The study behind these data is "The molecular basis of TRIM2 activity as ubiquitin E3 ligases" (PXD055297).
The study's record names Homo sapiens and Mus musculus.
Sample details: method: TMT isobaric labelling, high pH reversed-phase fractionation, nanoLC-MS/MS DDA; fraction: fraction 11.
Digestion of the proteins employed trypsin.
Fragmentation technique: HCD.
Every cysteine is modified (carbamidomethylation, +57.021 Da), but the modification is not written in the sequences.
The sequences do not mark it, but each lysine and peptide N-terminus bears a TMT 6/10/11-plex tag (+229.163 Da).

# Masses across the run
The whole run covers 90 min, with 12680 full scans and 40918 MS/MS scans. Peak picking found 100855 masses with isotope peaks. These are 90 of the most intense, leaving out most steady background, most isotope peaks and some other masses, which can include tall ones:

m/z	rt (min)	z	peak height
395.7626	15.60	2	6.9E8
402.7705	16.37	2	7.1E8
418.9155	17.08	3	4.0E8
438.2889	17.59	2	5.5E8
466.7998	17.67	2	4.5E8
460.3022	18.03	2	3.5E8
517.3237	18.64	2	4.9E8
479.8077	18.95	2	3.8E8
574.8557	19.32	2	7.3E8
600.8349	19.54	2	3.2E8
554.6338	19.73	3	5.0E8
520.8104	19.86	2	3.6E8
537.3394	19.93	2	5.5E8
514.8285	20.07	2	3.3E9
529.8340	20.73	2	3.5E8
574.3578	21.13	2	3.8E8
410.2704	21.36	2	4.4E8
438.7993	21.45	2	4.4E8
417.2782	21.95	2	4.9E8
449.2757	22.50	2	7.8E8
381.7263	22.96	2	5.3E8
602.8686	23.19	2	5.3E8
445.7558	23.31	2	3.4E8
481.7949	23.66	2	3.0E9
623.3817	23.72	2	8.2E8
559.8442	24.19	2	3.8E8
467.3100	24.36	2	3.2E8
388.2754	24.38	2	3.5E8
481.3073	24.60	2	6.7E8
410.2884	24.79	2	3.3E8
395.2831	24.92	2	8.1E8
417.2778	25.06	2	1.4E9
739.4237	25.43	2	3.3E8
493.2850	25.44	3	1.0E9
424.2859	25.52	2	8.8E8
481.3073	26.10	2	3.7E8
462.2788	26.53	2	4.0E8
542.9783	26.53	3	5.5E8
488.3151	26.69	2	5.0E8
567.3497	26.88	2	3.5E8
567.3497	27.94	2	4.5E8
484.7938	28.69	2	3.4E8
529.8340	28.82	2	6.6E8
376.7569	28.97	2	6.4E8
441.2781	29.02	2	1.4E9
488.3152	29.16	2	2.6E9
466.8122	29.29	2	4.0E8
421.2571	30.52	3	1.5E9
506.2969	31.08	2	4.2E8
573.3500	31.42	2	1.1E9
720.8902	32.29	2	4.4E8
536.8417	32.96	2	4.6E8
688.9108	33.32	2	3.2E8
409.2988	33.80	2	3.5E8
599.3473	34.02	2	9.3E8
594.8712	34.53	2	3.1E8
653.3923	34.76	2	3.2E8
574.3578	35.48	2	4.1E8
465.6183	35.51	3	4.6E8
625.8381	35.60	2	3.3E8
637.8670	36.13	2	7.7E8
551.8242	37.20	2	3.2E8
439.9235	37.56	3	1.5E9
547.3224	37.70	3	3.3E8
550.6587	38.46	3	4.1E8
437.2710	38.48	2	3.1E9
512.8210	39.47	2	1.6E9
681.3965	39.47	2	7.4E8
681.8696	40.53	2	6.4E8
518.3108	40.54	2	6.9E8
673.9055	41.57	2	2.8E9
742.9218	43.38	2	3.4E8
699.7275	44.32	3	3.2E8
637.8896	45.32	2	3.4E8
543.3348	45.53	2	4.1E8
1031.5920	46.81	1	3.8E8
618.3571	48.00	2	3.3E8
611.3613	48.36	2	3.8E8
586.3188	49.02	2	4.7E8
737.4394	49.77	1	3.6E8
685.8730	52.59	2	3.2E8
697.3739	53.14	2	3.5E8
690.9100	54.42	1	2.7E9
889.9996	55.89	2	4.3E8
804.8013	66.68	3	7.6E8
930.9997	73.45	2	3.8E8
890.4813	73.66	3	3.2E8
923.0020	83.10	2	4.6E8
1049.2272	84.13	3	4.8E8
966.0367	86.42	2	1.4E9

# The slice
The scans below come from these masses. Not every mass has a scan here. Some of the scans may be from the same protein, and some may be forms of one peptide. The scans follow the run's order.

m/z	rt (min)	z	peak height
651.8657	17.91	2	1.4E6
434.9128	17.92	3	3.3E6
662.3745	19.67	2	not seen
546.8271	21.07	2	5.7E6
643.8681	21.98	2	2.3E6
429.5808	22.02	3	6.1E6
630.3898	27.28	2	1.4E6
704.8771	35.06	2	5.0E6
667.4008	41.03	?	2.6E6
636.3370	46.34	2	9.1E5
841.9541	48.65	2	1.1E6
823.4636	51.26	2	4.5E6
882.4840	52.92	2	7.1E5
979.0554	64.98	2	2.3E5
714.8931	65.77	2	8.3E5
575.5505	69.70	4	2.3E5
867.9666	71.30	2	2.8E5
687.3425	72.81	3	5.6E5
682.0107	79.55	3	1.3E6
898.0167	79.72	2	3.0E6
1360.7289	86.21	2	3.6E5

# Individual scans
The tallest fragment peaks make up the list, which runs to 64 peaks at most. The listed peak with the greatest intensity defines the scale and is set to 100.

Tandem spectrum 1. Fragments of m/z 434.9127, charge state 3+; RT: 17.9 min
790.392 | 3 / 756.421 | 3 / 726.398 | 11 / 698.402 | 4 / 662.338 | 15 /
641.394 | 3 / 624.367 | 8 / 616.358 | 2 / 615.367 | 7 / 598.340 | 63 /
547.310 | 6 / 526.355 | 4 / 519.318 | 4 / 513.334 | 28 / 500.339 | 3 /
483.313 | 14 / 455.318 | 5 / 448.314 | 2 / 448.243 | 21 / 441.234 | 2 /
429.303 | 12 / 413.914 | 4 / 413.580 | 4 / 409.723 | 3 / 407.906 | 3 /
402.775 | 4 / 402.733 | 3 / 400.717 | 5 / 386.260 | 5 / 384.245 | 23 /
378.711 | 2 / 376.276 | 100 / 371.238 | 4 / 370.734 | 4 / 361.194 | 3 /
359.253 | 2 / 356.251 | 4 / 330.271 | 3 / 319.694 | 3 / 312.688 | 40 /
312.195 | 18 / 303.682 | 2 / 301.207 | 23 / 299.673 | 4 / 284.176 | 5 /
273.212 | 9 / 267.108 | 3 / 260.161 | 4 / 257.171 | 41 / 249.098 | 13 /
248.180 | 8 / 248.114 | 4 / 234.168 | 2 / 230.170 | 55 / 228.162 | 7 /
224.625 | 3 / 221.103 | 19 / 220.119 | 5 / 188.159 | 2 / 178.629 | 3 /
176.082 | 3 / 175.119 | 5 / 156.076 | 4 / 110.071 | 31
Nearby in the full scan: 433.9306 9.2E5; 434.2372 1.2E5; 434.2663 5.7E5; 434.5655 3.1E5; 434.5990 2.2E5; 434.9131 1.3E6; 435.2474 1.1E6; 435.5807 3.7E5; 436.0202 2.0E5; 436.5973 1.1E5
Peak labels: y1 +K at 376.28 | y2 +H at 513.33 | y2^2+ at 257.17 | y3 +Q at 641.39 | y4 +D at 756.42 | y4^2+ at 378.71 | b1 +A at 301.21 | b2 +M[Oxidation] at 448.24 | b3 +V at 547.31 | b4 +D at 662.34 | b5 +Q at 790.39 | y1-NH3 at 359.25 | y3-NH3 at 624.37 | y3-NH3^2+ at 312.69 | b2-CH4SO at 384.25 | b3-CH4SO at 483.31 | b4-CH4SO at 598.34 | b5-CH4SO at 726.40 | a1 at 273.21 | a3 at 519.32 | p-CH4SO^3+ at 413.58 | imm(H) at 110.07 | cleaved tag at 230.17 | p-CH4SO^3+ iso1 at 413.91
Best hit: AM[Oxidation]VDQHK
Confidence: confident

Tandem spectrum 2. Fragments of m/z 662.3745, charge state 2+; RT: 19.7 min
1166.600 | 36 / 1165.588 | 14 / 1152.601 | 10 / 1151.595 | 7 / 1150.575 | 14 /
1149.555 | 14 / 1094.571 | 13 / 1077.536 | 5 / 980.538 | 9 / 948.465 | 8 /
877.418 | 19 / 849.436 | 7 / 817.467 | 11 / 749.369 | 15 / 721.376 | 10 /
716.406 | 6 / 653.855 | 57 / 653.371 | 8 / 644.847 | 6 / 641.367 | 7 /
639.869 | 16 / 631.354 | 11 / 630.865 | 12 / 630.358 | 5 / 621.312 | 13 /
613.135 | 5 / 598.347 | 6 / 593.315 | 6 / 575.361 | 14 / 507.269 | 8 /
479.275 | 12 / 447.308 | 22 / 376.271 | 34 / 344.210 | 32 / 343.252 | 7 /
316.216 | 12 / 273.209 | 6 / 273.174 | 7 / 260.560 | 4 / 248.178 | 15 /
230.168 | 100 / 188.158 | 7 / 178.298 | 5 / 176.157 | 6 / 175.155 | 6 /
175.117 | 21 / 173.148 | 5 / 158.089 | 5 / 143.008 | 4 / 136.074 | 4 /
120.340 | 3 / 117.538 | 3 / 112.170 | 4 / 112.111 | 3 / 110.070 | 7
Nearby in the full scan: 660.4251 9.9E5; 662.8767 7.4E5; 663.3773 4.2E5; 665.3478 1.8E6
Peak labels: y1 +K at 376.27 | y2 +A at 447.31 | y3 +Q at 575.36 | y5 +NQ at 817.47 | b1 +N at 344.21 | b2 +Y at 507.27 | b3 +N at 621.31 | b4 +Q at 749.37 | b6 +QA at 948.47 | a1 at 316.22 | a2 at 479.28 | a3 at 593.32 | a4 at 721.38 | p-NH3^2+ at 653.86 | imm(Y) at 136.07 | cleaved tag at 230.17
Best hit: NYNQQAK
Confidence: confident

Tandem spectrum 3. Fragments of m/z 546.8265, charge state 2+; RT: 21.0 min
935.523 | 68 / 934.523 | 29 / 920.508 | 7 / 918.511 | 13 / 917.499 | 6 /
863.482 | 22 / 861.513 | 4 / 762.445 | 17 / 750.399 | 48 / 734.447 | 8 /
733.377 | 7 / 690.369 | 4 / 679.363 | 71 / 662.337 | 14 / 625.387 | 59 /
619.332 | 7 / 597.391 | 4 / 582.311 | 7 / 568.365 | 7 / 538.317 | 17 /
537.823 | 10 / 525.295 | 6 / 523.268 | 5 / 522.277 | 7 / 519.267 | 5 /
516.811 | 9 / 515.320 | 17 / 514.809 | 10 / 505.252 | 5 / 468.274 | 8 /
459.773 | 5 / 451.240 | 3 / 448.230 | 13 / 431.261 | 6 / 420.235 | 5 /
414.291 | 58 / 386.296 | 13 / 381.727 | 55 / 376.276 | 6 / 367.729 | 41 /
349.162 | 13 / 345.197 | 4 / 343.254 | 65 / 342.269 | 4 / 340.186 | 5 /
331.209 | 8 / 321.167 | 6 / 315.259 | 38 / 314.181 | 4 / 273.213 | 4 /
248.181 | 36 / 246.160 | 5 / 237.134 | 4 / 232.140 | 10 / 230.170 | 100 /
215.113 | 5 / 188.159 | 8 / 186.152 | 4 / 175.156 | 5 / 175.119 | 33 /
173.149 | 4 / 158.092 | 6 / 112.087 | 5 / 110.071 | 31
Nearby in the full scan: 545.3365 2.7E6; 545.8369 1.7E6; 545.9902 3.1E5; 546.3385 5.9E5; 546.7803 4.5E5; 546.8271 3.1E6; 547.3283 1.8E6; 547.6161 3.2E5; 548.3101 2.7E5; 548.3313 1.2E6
Peak labels: y1 +R at 175.12 | y2 +G at 232.14 | y3 +V at 331.21 | y5 +GH at 525.30 | y6 +G at 582.31 | y7 +P at 679.36 | y7^2+ at 340.19 | y8 +A at 750.40 | b1 +L at 343.25 | b2 +A at 414.29 | b4 +PG at 568.37 | b5 +G at 625.39 | b6 +H at 762.45 | b6^2+ at 381.73 | b7 +V at 861.51 | b7^2+ at 431.26 | b8^2+ +G at 459.77 | y1-NH3 at 158.09 | y2-NH3 at 215.11 | y3-NH3 at 314.18 | y4-NH3 at 451.24 | y7-NH3 at 662.34 | y8-NH3 at 733.38 | a1 at 315.26 | a2 at 386.30 | a5 at 597.39 | a6 at 734.45 | p-H2O^2+ at 537.82 | p-NH3^2+ at 538.32 | internal-HV at 237.13 | internal-PGGH at 349.16 | internal-PGGHV at 448.23 | internal-PGGHVG at 505.25 | imm(H) at 110.07 | imm(R-NH3) at 112.09 | cleaved tag at 230.17
Best hit: LAPGGHVGR
Confidence: confident

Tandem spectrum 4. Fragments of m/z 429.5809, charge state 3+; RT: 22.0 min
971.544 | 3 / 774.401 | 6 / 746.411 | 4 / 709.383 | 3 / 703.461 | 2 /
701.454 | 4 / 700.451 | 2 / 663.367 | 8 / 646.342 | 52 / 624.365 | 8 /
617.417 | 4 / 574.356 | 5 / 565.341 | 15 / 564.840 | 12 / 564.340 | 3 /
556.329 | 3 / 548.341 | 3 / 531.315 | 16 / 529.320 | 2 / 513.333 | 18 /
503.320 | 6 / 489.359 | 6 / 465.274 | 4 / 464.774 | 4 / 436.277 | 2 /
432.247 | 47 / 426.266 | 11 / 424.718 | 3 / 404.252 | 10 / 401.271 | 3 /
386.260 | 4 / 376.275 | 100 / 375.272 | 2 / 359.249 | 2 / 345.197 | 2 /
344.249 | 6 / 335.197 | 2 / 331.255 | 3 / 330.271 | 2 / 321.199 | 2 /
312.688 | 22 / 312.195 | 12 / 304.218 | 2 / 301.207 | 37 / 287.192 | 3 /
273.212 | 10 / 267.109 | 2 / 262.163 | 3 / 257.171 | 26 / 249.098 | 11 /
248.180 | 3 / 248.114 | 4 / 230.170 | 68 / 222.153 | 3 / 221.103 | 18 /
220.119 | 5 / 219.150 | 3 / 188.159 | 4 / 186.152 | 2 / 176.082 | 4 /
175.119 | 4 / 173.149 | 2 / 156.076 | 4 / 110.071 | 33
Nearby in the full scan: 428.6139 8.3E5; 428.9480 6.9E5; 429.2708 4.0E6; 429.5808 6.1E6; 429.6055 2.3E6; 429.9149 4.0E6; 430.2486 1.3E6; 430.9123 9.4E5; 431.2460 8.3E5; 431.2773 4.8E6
Compared with scan 1, this peptide measures about 16.00 Da lighter. Shared peaks include that scan's b1, y1, y2 and y2^2+. Moved by the same mass: that scan's b2 to 432.25, b3 to 531.32, b4 to 646.34, b5 to 774.40.
Peak labels: y1 +K at 376.28 | y2 +H at 513.33 | y2^2+ at 257.17 | y3^2+ +Q at 321.20 | b1 +A at 301.21 | b2 +M at 432.25 | b3 +V at 531.32 | b4 +D at 646.34 | b5 +Q at 774.40 | y1-NH3 at 359.25 | y3-NH3 at 624.37 | y3-NH3^2+ at 312.69 | a1 at 273.21 | a2 at 404.25 | a3 at 503.32 | a5 at 746.41 | imm(H) at 110.07 | cleaved tag at 230.17
Best hit: AMVDQHK
Confidence: confident

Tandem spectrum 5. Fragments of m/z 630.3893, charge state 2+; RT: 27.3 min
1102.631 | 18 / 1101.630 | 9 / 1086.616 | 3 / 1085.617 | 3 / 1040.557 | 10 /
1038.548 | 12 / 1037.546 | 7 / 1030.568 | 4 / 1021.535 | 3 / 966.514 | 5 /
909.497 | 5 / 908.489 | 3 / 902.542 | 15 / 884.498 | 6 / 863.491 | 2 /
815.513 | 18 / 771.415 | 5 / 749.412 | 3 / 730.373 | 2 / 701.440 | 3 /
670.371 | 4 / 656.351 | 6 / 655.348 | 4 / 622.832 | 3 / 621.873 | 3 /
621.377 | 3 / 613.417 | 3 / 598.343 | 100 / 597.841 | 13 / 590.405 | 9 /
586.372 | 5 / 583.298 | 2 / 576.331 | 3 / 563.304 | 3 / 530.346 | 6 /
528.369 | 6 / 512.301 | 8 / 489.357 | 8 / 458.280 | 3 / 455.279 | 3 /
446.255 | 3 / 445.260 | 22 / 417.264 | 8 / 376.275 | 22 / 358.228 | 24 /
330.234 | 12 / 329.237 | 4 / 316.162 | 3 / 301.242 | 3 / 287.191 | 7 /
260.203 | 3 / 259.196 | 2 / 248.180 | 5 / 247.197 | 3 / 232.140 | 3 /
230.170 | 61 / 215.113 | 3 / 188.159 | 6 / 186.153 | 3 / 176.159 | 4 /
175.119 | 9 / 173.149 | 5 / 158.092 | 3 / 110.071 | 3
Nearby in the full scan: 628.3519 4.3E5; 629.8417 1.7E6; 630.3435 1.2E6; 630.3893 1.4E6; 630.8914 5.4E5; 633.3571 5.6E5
Peak labels: y1 +K at 376.28 | y2 +L at 489.36 | y3 +T at 590.41 | y5 +PQ at 815.51 | y6 +S at 902.54 | b1 +Q at 358.23 | b2 +S at 445.26 | b4 +PQ at 670.37 | b5 +T at 771.42 | b6 +L at 884.50 | y4-NH3 at 701.44 | a1 at 330.23 | a2 at 417.26 | p-H2O^2+ at 621.38 | p-NH3^2+ at 621.87 | cleaved tag at 230.17
Best hit: QSPQTLK
Confidence: confident

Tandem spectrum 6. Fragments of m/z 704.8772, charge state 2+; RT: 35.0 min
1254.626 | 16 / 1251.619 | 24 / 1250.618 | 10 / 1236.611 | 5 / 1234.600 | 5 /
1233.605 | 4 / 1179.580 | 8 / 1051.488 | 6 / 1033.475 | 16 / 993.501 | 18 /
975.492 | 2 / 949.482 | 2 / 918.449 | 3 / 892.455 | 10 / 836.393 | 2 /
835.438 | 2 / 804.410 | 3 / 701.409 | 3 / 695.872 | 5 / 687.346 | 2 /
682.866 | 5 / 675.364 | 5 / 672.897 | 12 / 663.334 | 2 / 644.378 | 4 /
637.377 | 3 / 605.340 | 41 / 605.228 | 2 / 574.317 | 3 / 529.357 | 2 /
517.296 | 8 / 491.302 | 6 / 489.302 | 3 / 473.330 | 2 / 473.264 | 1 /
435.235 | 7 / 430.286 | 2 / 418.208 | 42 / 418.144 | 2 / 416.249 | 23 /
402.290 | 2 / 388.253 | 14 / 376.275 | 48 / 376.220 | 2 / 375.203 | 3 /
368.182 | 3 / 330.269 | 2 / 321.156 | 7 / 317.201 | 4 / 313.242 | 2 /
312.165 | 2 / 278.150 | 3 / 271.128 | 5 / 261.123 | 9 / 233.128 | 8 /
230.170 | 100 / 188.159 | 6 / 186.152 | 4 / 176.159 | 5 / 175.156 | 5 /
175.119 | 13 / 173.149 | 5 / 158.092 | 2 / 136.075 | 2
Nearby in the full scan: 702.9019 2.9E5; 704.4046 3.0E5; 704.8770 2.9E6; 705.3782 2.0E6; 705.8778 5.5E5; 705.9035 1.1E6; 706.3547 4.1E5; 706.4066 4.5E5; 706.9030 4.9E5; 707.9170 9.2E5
Peak labels: y1 +K at 376.28 | y2 +D at 491.30 | y3 +N at 605.34 | y5 +ET at 835.44 | y6 +G at 892.46 | y7 +T at 993.50 | b1 +W at 416.25 | b2 +T at 517.30 | b3 +G at 574.32 | b5 +ET at 804.41 | b6 +N at 918.45 | b7 +D at 1033.48 | y7-H2O at 975.49 | a1 at 388.25 | a2 at 489.30 | p-H2O^2+ at 695.87 | cleaved tag at 230.17
Best hit: WTGETNDK
Confidence: fairly confident

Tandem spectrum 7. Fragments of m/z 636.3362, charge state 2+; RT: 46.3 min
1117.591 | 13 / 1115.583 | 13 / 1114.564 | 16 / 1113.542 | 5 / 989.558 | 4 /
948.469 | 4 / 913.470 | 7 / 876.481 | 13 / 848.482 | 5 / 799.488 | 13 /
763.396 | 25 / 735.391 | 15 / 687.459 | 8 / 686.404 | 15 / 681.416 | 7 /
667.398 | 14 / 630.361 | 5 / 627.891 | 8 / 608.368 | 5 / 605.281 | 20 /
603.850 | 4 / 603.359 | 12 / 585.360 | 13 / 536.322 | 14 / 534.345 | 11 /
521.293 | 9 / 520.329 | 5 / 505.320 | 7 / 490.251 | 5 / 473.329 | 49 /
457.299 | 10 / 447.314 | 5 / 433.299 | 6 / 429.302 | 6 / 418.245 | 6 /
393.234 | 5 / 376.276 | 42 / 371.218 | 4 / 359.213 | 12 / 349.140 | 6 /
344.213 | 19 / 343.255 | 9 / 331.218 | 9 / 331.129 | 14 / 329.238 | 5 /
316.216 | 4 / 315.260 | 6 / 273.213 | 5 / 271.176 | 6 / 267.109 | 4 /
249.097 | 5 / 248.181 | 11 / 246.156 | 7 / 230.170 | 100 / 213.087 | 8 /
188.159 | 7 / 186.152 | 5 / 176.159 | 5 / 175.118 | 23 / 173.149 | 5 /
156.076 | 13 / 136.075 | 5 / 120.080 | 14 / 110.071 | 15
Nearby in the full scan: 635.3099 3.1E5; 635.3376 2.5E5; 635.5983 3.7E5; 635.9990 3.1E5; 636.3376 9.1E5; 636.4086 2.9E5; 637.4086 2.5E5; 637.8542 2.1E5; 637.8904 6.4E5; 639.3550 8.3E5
Peak labels: y1 +K at 376.28 | y2 +G at 433.30 | y3 +S at 520.33 | y4 +F at 667.40 | y6 +MD at 913.47 | b1 +E at 359.21 | b2 +M at 490.25 | b3 +D at 605.28 | a1 at 331.22 | imm(F) at 120.08 | cleaved tag at 230.17
Best hit: EMDFSGK
Confidence: confident

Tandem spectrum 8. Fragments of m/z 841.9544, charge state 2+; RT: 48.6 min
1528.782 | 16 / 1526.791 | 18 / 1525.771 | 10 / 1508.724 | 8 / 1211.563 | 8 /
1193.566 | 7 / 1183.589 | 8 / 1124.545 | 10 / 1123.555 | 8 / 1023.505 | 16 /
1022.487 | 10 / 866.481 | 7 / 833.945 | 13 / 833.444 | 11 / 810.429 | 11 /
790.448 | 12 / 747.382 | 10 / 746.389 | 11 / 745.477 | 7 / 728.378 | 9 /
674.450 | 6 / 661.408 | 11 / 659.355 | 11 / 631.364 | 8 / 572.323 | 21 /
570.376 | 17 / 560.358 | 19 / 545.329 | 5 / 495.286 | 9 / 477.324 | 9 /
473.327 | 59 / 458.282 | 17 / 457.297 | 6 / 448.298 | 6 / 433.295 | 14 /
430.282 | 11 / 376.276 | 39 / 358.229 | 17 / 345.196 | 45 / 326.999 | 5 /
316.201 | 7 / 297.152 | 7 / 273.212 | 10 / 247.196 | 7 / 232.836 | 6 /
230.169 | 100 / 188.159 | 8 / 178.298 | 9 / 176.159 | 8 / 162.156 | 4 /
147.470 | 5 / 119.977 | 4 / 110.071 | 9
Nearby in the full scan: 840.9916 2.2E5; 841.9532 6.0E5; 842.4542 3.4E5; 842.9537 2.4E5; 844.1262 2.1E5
Peak labels: y1 +K at 376.28 | y2 +P at 473.33 | y3 +S at 560.36 | y4 +T at 661.41 | y5 +E at 790.45 | b1 +D at 345.20 | b2 +L at 458.28 | b3 +N at 572.32 | b4 +S at 659.36 | b5 +S at 746.39 | b7 +FE at 1022.49 | b8 +T at 1123.56 | b5-H2O at 728.38 | a2 at 430.28 | a4 at 631.36 | p-NH3^2+ at 833.44 | cleaved tag at 230.17 | p-NH3^2+ iso1 at 833.95
Best hit: DLNSSFETSPK
Confidence: confident

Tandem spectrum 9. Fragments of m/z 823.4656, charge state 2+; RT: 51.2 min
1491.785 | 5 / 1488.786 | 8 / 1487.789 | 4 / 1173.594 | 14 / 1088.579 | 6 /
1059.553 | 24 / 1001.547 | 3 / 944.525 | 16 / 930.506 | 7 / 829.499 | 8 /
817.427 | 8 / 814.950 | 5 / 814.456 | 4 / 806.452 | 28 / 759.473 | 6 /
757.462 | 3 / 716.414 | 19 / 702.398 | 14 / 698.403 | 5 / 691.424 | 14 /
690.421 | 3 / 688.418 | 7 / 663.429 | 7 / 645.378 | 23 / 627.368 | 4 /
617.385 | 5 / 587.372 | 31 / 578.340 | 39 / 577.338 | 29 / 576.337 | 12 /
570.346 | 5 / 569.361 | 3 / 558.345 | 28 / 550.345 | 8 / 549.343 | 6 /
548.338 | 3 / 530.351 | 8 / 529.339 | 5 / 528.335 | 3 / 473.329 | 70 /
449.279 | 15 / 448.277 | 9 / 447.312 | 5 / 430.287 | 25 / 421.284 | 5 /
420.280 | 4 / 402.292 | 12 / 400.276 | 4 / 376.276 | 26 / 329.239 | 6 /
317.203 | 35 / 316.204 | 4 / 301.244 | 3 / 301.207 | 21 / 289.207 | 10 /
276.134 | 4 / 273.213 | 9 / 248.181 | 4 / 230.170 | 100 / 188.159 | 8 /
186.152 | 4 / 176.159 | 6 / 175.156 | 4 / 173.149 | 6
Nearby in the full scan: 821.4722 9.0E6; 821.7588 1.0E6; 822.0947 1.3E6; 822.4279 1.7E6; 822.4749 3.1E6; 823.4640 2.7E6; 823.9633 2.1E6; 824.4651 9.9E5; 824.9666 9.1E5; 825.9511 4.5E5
Peak labels: y1 +K at 376.28 | y2 +P at 473.33 | y3 +N at 587.37 | y4 +D at 702.40 | y5 +D at 817.43 | y6 +L at 930.51 | y7 +A at 1001.55 | y8 +S at 1088.58 | b1 +S at 317.20 | b2 +L at 430.29 | b3 +Q at 558.35 | b4 +S at 645.38 | b5 +A at 716.41 | b6 +L at 829.50 | b7 +D at 944.53 | b8 +D at 1059.55 | b9 +N at 1173.59 | y3-H2O at 569.36 | y3-NH3 at 570.35 | b4-H2O at 627.37 | b5-H2O at 698.40 | a1 at 289.21 | a2 at 402.29 | a3 at 530.35 | a4 at 617.39 | a5 at 688.42 | p-H2O^2+ at 814.46 | p-NH3^2+ at 814.95 | cleaved tag at 230.17
Best hit: SLQSALDDNPK
Confidence: confident

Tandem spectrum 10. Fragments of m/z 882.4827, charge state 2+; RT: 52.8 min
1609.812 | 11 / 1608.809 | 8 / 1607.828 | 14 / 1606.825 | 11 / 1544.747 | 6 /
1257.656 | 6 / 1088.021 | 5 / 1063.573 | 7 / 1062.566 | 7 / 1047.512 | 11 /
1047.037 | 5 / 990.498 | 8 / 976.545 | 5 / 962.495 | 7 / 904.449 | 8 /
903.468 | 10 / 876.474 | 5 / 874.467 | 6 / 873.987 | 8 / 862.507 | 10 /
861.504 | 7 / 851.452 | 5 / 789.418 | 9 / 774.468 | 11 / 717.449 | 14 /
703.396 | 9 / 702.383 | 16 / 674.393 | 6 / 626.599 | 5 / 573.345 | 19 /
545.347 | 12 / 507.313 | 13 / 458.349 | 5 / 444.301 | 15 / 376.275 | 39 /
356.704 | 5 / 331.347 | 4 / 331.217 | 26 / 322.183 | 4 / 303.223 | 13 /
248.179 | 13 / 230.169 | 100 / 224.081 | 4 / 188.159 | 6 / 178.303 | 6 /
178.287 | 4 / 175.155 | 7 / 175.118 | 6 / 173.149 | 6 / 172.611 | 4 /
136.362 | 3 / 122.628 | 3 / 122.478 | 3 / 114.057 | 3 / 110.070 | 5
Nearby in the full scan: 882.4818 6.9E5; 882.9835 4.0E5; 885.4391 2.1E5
Peak labels: y1 +K at 376.28 | y2 +M at 507.31 | y4 +PL at 717.45 | y5 +G at 774.47 | y6 +S at 861.50 | y8 +SN at 1062.57 | b1 +T at 331.22 | b2 +L at 444.30 | b3 +E at 573.35 | b4 +E at 702.38 | b5 +S at 789.42 | b6 +N at 903.47 | b7 +S at 990.50 | b8 +G at 1047.51 | b10 +PL at 1257.66 | a1 at 303.22 | a3 at 545.35 | a4 at 674.39 | a7 at 962.50 | cleaved tag at 230.17 | y8 iso1 at 1063.57
Best hit: TLEESNSGPLMK
Confidence: confident

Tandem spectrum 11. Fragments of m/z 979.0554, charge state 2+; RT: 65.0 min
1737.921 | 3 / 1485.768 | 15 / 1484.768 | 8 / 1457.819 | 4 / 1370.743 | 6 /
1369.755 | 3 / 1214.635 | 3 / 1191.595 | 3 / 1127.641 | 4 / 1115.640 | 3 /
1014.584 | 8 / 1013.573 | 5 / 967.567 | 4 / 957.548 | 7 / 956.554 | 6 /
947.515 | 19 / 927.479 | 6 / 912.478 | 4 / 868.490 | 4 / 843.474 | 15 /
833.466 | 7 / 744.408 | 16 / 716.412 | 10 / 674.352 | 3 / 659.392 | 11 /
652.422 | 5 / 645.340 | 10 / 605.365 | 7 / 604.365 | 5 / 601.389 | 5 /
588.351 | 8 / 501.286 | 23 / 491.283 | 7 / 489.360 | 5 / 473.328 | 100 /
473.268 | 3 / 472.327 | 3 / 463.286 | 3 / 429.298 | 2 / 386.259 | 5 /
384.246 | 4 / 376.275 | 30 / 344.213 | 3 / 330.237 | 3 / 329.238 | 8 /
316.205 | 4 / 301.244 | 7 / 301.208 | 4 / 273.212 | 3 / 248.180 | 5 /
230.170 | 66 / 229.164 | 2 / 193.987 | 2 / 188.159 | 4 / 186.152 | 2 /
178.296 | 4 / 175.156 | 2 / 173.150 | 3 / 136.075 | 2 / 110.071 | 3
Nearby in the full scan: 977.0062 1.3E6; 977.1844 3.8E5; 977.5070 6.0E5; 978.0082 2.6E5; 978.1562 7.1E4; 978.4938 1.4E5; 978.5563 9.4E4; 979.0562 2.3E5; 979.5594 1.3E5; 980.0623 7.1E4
Peak labels: y1 +K at 376.28 | y2 +P at 473.33 | y3 +D at 588.35 | b1 +V at 329.24 | b2 +G at 386.26 | b3 +D at 501.29 | b5 +SG at 645.34 | b6 +V at 744.41 | b7 +V at 843.47 | b8 +L at 956.55 | b9 +G at 1013.57 | b12 +IQD at 1369.76 | b13 +D at 1484.77 | a1 at 301.24 | a6 at 716.41 | cleaved tag at 230.17
Best hit: VGDSGVVLGIQDDPK
Confidence: confident

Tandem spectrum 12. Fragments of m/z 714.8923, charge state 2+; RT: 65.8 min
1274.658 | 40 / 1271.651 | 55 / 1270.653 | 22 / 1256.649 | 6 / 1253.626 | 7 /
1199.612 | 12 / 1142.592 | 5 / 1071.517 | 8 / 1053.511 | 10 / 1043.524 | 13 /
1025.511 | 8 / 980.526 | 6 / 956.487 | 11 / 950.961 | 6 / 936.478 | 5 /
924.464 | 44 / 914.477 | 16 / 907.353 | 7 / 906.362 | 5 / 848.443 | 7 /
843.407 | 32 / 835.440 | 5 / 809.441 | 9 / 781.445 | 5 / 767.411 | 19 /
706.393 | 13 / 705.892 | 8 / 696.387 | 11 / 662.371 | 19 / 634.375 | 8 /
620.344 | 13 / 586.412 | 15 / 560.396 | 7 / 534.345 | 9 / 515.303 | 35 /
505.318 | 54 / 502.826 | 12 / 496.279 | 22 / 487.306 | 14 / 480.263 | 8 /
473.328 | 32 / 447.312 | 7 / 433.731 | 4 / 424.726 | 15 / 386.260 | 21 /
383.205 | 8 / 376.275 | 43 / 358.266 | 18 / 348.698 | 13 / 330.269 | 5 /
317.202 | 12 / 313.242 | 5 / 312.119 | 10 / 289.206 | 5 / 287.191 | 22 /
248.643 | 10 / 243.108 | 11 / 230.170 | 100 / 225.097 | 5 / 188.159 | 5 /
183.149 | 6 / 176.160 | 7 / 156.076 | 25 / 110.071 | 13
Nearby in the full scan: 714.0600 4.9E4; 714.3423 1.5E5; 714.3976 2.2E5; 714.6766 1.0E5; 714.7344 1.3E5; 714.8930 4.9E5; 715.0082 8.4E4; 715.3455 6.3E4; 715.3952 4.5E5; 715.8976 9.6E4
Peak labels: y1 +K at 376.28 | y2 +E at 505.32 | y3 +D at 620.34 | y4 +F at 767.41 | y5 +F at 914.48 | y6 +E at 1043.52 | y7 +V at 1142.59 | b1 +G at 287.19 | b2 +V at 386.26 | b3 +E at 515.30 | b4 +F at 662.37 | b5 +F at 809.44 | b6 +D at 924.46 | b7 +E at 1053.51 | y6-H2O at 1025.51 | a2 at 358.27 | a3 at 487.31 | a4 at 634.38 | a5 at 781.45 | p-H2O^2+ at 705.89 | cleaved tag at 230.17 | p-H2O^2+ iso1 at 706.39
Best hit: GVEFFDEK
Confidence: confident

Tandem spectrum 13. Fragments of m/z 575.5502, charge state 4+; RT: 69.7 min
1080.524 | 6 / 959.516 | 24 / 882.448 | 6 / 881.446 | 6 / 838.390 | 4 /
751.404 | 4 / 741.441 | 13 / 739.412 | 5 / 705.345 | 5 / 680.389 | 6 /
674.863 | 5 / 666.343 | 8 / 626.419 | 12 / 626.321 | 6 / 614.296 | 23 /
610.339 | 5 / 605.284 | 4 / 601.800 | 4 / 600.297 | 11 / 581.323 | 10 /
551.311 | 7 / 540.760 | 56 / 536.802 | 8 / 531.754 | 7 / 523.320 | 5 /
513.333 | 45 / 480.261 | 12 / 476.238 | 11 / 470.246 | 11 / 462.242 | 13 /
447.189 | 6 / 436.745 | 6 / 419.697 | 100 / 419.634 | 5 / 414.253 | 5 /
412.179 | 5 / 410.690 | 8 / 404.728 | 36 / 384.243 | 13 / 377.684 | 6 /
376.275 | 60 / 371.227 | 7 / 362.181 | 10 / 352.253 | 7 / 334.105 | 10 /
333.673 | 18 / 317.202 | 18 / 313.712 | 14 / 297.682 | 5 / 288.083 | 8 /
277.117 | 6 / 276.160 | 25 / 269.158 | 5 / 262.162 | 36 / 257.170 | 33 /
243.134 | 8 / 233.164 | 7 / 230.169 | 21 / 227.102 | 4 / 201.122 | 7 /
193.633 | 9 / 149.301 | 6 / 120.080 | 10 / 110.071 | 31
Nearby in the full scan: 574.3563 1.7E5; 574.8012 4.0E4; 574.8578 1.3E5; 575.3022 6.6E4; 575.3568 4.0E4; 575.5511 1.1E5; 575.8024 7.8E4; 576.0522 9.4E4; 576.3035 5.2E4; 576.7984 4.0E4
Peak labels: y1 +K at 376.28 | y2 +H at 513.33 | y2^2+ at 257.17 | y3 +L at 626.42 | y3^2+ at 313.71 | y4 +D at 741.44 | y4^2+ at 371.23 | y5^2+ +M at 436.75 | y6 +S at 959.52 | y6^2+ at 480.26 | y7^2+ +I at 536.80 | y8^2+ +F at 610.34 | y9^2+ +E at 674.86 | b1 +S at 317.20 | b2 +P at 414.25 | b3 +H at 551.31 | b3^2+ at 276.16 | b4 +D at 666.34 | b4^2+ at 333.67 | b5^2+ +G at 362.18 | b6 +D at 838.39 | b6^2+ at 419.70 | b7^2+ +L at 476.24 | b8 +E at 1080.52 | b8^2+ at 540.76 | b9^2+ +F at 614.30 | b5-H2O at 705.35 | b6-H2O^2+ at 410.69 | b8-H2O^2+ at 531.75 | b9-H2O^2+ at 605.28 | a3 at 523.32 | internal-IS at 201.12 | internal-LE at 243.13 | internal-EF at 277.12 | internal-DGD at 288.08 | internal-SMD at 334.11 | internal-ISMD at 447.19 | imm(H) at 110.07 | imm(F) at 120.08 | cleaved tag at 230.17
Best hit: SPHDGDLEFISMDLHK
Confidence: confident

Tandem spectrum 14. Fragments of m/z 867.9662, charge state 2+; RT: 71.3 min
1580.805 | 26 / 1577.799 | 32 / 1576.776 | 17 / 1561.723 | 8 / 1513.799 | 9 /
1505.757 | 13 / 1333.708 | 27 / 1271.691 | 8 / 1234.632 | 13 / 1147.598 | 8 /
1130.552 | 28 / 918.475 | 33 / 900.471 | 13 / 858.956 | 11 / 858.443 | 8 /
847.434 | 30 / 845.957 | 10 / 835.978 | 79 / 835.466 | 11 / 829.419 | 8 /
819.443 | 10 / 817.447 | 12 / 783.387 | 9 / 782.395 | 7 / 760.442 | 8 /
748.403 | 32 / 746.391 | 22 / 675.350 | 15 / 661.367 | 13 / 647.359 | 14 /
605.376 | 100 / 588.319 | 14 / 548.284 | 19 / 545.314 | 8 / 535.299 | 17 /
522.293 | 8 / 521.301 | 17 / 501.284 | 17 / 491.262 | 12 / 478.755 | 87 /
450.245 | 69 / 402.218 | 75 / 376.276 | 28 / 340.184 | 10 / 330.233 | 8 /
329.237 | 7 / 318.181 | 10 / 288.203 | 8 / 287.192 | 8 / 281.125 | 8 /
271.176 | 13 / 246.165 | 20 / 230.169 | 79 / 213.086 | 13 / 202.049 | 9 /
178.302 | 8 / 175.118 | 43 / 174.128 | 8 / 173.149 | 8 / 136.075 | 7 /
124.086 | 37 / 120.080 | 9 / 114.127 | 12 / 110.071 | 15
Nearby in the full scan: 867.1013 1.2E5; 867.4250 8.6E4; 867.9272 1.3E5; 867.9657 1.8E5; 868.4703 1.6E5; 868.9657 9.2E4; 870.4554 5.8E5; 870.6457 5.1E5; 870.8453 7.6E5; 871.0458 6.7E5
Peak labels: y1 +R at 175.12 | y2 +L at 288.20 | y5 +LGF at 605.38 | y7 +PD at 817.45 | y11 at 1147.60 | y12 +S at 1234.63 | y13 +V at 1333.71 | b1 +G at 287.19 | b2 +D at 402.22 | b3 +V at 501.28 | b4 +S at 588.32 | b5 +S at 675.35 | b6 +A at 746.39 | b7 +T at 847.43 | b8 +A at 918.48 | b10 +PD at 1130.55 | y2-NH3 at 271.18 | b7-H2O at 829.42 | b8-H2O at 900.47 | a5 at 647.36 | a7 at 819.44 | p-H2O^2+ at 858.96 | internal-LGF at 318.18 | imm(F) at 120.08 | cleaved tag at 230.17
Best hit: GDVSSATAPDLGFLR
Confidence: confident

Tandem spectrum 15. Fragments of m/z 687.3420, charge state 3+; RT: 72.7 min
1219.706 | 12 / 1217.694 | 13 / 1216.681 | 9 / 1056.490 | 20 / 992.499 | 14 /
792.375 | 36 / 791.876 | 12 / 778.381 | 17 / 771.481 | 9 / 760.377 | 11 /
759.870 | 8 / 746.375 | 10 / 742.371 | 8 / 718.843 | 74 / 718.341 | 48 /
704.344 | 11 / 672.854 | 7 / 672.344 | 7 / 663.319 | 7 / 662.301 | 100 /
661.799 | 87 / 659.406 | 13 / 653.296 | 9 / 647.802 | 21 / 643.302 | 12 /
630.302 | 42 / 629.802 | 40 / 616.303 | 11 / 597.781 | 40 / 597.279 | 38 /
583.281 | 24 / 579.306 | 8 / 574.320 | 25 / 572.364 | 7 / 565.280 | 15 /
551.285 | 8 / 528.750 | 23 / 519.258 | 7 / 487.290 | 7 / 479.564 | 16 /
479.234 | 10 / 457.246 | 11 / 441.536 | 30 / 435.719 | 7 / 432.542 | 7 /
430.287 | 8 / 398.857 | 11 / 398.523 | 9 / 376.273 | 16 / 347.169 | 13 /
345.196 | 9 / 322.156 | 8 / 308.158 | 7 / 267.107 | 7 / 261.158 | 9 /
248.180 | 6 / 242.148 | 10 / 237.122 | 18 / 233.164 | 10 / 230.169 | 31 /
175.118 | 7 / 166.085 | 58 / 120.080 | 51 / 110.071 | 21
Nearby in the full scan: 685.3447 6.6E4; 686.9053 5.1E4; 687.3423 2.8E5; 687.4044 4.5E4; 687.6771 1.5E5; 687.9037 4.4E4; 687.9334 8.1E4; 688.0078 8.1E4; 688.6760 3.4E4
Peak labels: y1 +F at 166.09 | y2 +A at 237.12 | b3 +M[Oxidation]EH at 643.30 | b3^2+ at 322.16 | b4 +V at 742.37 | b5^2+ +Q at 435.72 | b7 +AD at 1056.49 | b7^2+ at 528.75 | b8^2+ +H at 597.28 | b9^2+ +E at 661.80 | b10^2+ +L at 718.34 | b11^2+ +F at 791.88 | y3-H2O at 347.17 | b3-CH4SO at 579.31 | b7-CH4SO at 992.50 | imm(H) at 110.07 | imm(F) at 120.08 | cleaved tag at 230.17 | b8^2+ iso1 at 597.78 | b9^2+ iso1 at 662.30 | b10^2+ iso1 at 718.84
Best hit: M[Oxidation]EHVQADHELFLQAF
Confidence: confident

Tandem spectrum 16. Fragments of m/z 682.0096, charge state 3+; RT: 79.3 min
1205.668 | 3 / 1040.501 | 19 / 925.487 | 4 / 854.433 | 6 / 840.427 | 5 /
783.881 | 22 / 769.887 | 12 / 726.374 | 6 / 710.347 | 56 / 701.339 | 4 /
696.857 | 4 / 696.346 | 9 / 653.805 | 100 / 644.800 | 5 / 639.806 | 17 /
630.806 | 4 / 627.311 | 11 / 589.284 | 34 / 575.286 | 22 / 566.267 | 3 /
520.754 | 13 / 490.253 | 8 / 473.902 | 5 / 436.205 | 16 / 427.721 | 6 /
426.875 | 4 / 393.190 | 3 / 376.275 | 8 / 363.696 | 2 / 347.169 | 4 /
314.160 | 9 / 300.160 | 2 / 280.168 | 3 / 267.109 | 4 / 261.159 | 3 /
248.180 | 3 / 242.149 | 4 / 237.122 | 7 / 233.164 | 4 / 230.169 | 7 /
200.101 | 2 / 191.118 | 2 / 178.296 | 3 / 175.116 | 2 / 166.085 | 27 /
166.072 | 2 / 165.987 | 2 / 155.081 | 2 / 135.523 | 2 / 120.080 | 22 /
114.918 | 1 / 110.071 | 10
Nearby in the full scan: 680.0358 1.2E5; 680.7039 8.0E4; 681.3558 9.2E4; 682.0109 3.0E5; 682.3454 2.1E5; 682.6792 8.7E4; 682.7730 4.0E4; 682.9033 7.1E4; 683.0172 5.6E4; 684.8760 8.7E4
Relative to scan 15, the neutral mass is about 16.00 Da lighter. Shared peaks include that scan's y1 and y2. Moved by the same mass, divided by the ion's charge: scan 15's b3 to 627.31, b3^2+ to 314.16, b4 to 726.37, b5^2+ to 427.72, b7 to 1040.50.
Peak labels: y1 +F at 166.09 | y2 +A at 237.12 | b2 +ME at 490.25 | b3 +H at 627.31 | b3^2+ at 314.16 | b4 +V at 726.37 | b4^2+ at 363.70 | b5 +Q at 854.43 | b5^2+ at 427.72 | b7 +AD at 1040.50 | b7^2+ at 520.75 | b8^2+ +H at 589.28 | b9^2+ +E at 653.81 | b10^2+ +L at 710.35 | b11^2+ +F at 783.88 | b12^2+ +L at 840.43 | y3-H2O at 347.17 | b9-H2O^2+ at 644.80 | b10-H2O^2+ at 701.34 | internal-QA at 200.10 | internal-LF-CO at 233.16 | internal-LQ at 242.15 | internal-LF at 261.16 | internal-EH at 267.11 | imm(H) at 110.07 | imm(F) at 120.08 | cleaved tag at 230.17
Best hit: MEHVQADHELFLQAF
Confidence: confident

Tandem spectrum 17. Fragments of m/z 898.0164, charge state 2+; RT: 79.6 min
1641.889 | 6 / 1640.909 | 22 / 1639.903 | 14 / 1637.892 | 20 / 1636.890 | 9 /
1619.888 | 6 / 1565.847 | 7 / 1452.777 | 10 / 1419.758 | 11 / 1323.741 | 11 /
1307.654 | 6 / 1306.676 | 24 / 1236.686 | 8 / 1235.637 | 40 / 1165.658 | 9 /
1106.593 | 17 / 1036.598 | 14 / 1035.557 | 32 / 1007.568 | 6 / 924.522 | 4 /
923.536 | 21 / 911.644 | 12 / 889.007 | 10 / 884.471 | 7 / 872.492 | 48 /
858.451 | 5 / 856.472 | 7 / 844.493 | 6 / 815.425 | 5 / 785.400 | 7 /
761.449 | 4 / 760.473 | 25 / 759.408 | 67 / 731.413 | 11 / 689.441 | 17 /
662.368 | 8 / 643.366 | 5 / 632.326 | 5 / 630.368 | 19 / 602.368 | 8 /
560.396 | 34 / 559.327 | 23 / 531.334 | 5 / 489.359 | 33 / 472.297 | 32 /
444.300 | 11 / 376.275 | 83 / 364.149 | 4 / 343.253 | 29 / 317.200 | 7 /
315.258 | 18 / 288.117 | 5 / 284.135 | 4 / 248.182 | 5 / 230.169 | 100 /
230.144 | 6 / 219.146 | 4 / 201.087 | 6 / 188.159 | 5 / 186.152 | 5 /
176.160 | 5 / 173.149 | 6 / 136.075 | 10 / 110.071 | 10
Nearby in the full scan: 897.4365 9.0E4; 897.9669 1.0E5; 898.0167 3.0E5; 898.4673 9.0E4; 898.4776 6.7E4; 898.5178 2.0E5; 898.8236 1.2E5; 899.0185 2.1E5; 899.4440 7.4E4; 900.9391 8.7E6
Peak labels: y1 +K at 376.28 | y2 +I at 489.36 | y3 +A at 560.40 | y4 +E at 689.44 | y5 +A at 760.47 | y6 +Y at 923.54 | y8 +EL at 1165.66 | y9 +A at 1236.69 | y10 +S at 1323.74 | y10^2+ at 662.37 | y11 +E at 1452.78 | b1 +L at 343.25 | b2 +E at 472.30 | b3 +S at 559.33 | b4 +A at 630.37 | b5 +E at 759.41 | b6 +L at 872.49 | b7 +Y at 1035.56 | b8 +A at 1106.59 | b9 +E at 1235.64 | b10 +A at 1306.68 | b11 +I at 1419.76 | a1 at 315.26 | a2 at 444.30 | a3 at 531.33 | a4 at 602.37 | a5 at 731.41 | a6 at 844.49 | p-H2O^2+ at 889.01 | internal-AE at 201.09 | internal-ESA at 288.12 | internal-YAE at 364.15 | imm(Y) at 136.08 | cleaved tag at 230.17
Best hit: LESAELYAEAIK
Confidence: confident

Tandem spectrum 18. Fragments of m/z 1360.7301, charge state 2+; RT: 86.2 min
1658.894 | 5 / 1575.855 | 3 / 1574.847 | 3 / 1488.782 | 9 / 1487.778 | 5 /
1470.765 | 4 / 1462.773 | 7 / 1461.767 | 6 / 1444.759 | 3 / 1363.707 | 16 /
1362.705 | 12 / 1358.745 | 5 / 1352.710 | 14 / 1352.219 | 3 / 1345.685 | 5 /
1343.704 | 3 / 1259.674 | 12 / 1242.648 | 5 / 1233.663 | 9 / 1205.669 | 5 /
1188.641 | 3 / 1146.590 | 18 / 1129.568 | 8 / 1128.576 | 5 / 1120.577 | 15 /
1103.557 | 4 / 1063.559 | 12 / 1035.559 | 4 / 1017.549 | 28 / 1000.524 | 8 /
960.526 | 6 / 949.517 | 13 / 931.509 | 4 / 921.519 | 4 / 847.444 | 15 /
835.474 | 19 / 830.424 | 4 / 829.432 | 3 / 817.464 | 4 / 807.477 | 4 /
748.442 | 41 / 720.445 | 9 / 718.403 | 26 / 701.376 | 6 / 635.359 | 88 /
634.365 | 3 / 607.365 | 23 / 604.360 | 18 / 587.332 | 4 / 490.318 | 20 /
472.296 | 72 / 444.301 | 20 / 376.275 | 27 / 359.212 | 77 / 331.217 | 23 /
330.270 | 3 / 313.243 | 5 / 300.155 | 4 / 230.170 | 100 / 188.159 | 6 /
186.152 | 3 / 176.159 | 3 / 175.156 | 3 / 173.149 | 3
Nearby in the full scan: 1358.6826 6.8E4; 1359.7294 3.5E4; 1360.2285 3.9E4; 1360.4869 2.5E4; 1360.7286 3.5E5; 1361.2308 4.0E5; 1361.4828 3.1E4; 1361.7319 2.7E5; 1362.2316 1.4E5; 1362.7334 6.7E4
Peak labels: y1 +K at 376.28 | y2 +N at 490.32 | y3 +N at 604.36 | y4 +N at 718.40 | y5 +E at 847.44 | y6 +L at 960.53 | y7 +G at 1017.55 | y8 +E at 1146.59 | y9 +I at 1259.67 | y10 +V at 1358.75 | y11 +E at 1487.78 | b1 +E at 359.21 | b2 +L at 472.30 | b3 +Y at 635.36 | b4 +L at 748.44 | b5 +S at 835.47 | b6 +N at 949.52 | b7 +N at 1063.56 | b8 +G at 1120.58 | b9 +I at 1233.66 | b10 +E at 1362.71 | b11 +V at 1461.77 | b12 +I at 1574.85 | y3-NH3 at 587.33 | y4-NH3 at 701.38 | y5-H2O at 829.43 | y5-NH3 at 830.42 | y7-NH3 at 1000.52 | y8-H2O at 1128.58 | y8-NH3 at 1129.57 | y9-NH3 at 1242.65 | y11-NH3 at 1470.77 | b5-H2O at 817.46 | b6-H2O at 931.51 | b8-NH3 at 1103.56 | b10-NH3 at 1345.69 | b11-NH3 at 1444.76 | a1 at 331.22 | a2 at 444.30 | a3 at 607.37 | a4 at 720.45 | a5 at 807.48 | a6 at 921.52 | a7 at 1035.56 | a9 at 1205.67 | p-NH3^2+ at 1352.22 | internal-GIE at 300.16 | cleaved tag at 230.17 | b10 iso1 at 1363.71 | b11 iso1 at 1462.77 | y11 iso1 at 1488.78 | b12 iso1 at 1575.86
Best hit: ELYLSNNGIEVIEGLENNNK
Confidence: confident

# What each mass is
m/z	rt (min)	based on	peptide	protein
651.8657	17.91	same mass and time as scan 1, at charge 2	AM[Oxidation]VDQHK	Gldc
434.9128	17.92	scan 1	AM[Oxidation]VDQHK	Gldc
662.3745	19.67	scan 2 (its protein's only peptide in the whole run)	NYNQQAK	Cep97 (rests on one peptide)
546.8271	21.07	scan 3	LAPGGHVGR	Rpl4
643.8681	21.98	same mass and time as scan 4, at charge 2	AMVDQHK	Gldc
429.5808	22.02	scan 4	AMVDQHK	Gldc
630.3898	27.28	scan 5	QSPQTLK	Vrk3
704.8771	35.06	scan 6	WTGETNDK	Suz12
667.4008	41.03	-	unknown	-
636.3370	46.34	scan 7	EMDFSGK	Gldc
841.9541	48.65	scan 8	DLNSSFETSPK	Vrk3
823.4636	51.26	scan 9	SLQSALDDNPK	Vrk3
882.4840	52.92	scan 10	TLEESNSGPLMK	Ppm1d
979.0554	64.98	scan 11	VGDSGVVLGIQDDPK	Ppm1d
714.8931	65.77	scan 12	GVEFFDEK	Ppp2r1a (or a close relative)
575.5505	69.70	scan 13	SPHDGDLEFISMDLHK	Vrk3
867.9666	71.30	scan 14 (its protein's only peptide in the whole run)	GDVSSATAPDLGFLR	Lyst (rests on one peptide)
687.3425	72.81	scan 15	M[Oxidation]EHVQADHELFLQAF	Suz12
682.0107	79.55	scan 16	MEHVQADHELFLQAF	Suz12
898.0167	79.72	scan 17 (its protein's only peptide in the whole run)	LESAELYAEAIK	Mrpl40 (rests on one peptide)
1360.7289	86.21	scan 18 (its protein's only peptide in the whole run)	ELYLSNNGIEVIEGLENNNK	Ppp1r7 (rests on one peptide)

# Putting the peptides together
- Scans 1, 4 and 7: 2 peptides of Glycine dehydrogenase (decarboxylating), mitochondrial (Gldc, Q91W43). These scans cover residues 256-262 and 688-694 of its 1025 residues.
- Scans 5, 8, 9 and 13: 4 peptides of Serine/threonine-protein kinase VRK3 (Vrk3, Q8K3G5). These scans cover residues 51-61, 114-120, 244-254 and 327-342 of its 453 residues.
- Scans 6, 15 and 16: 2 peptides of Polycomb protein Suz12 (Suz12, Q80U70). These scans cover residues 78-92 and 363-370 of its 741 residues.
- Scans 10 and 11: 2 peptides of Protein phosphatase 1D (Ppm1d, Q9QZ67). These scans cover residues 183-197 and 530-541 of its 598 residues.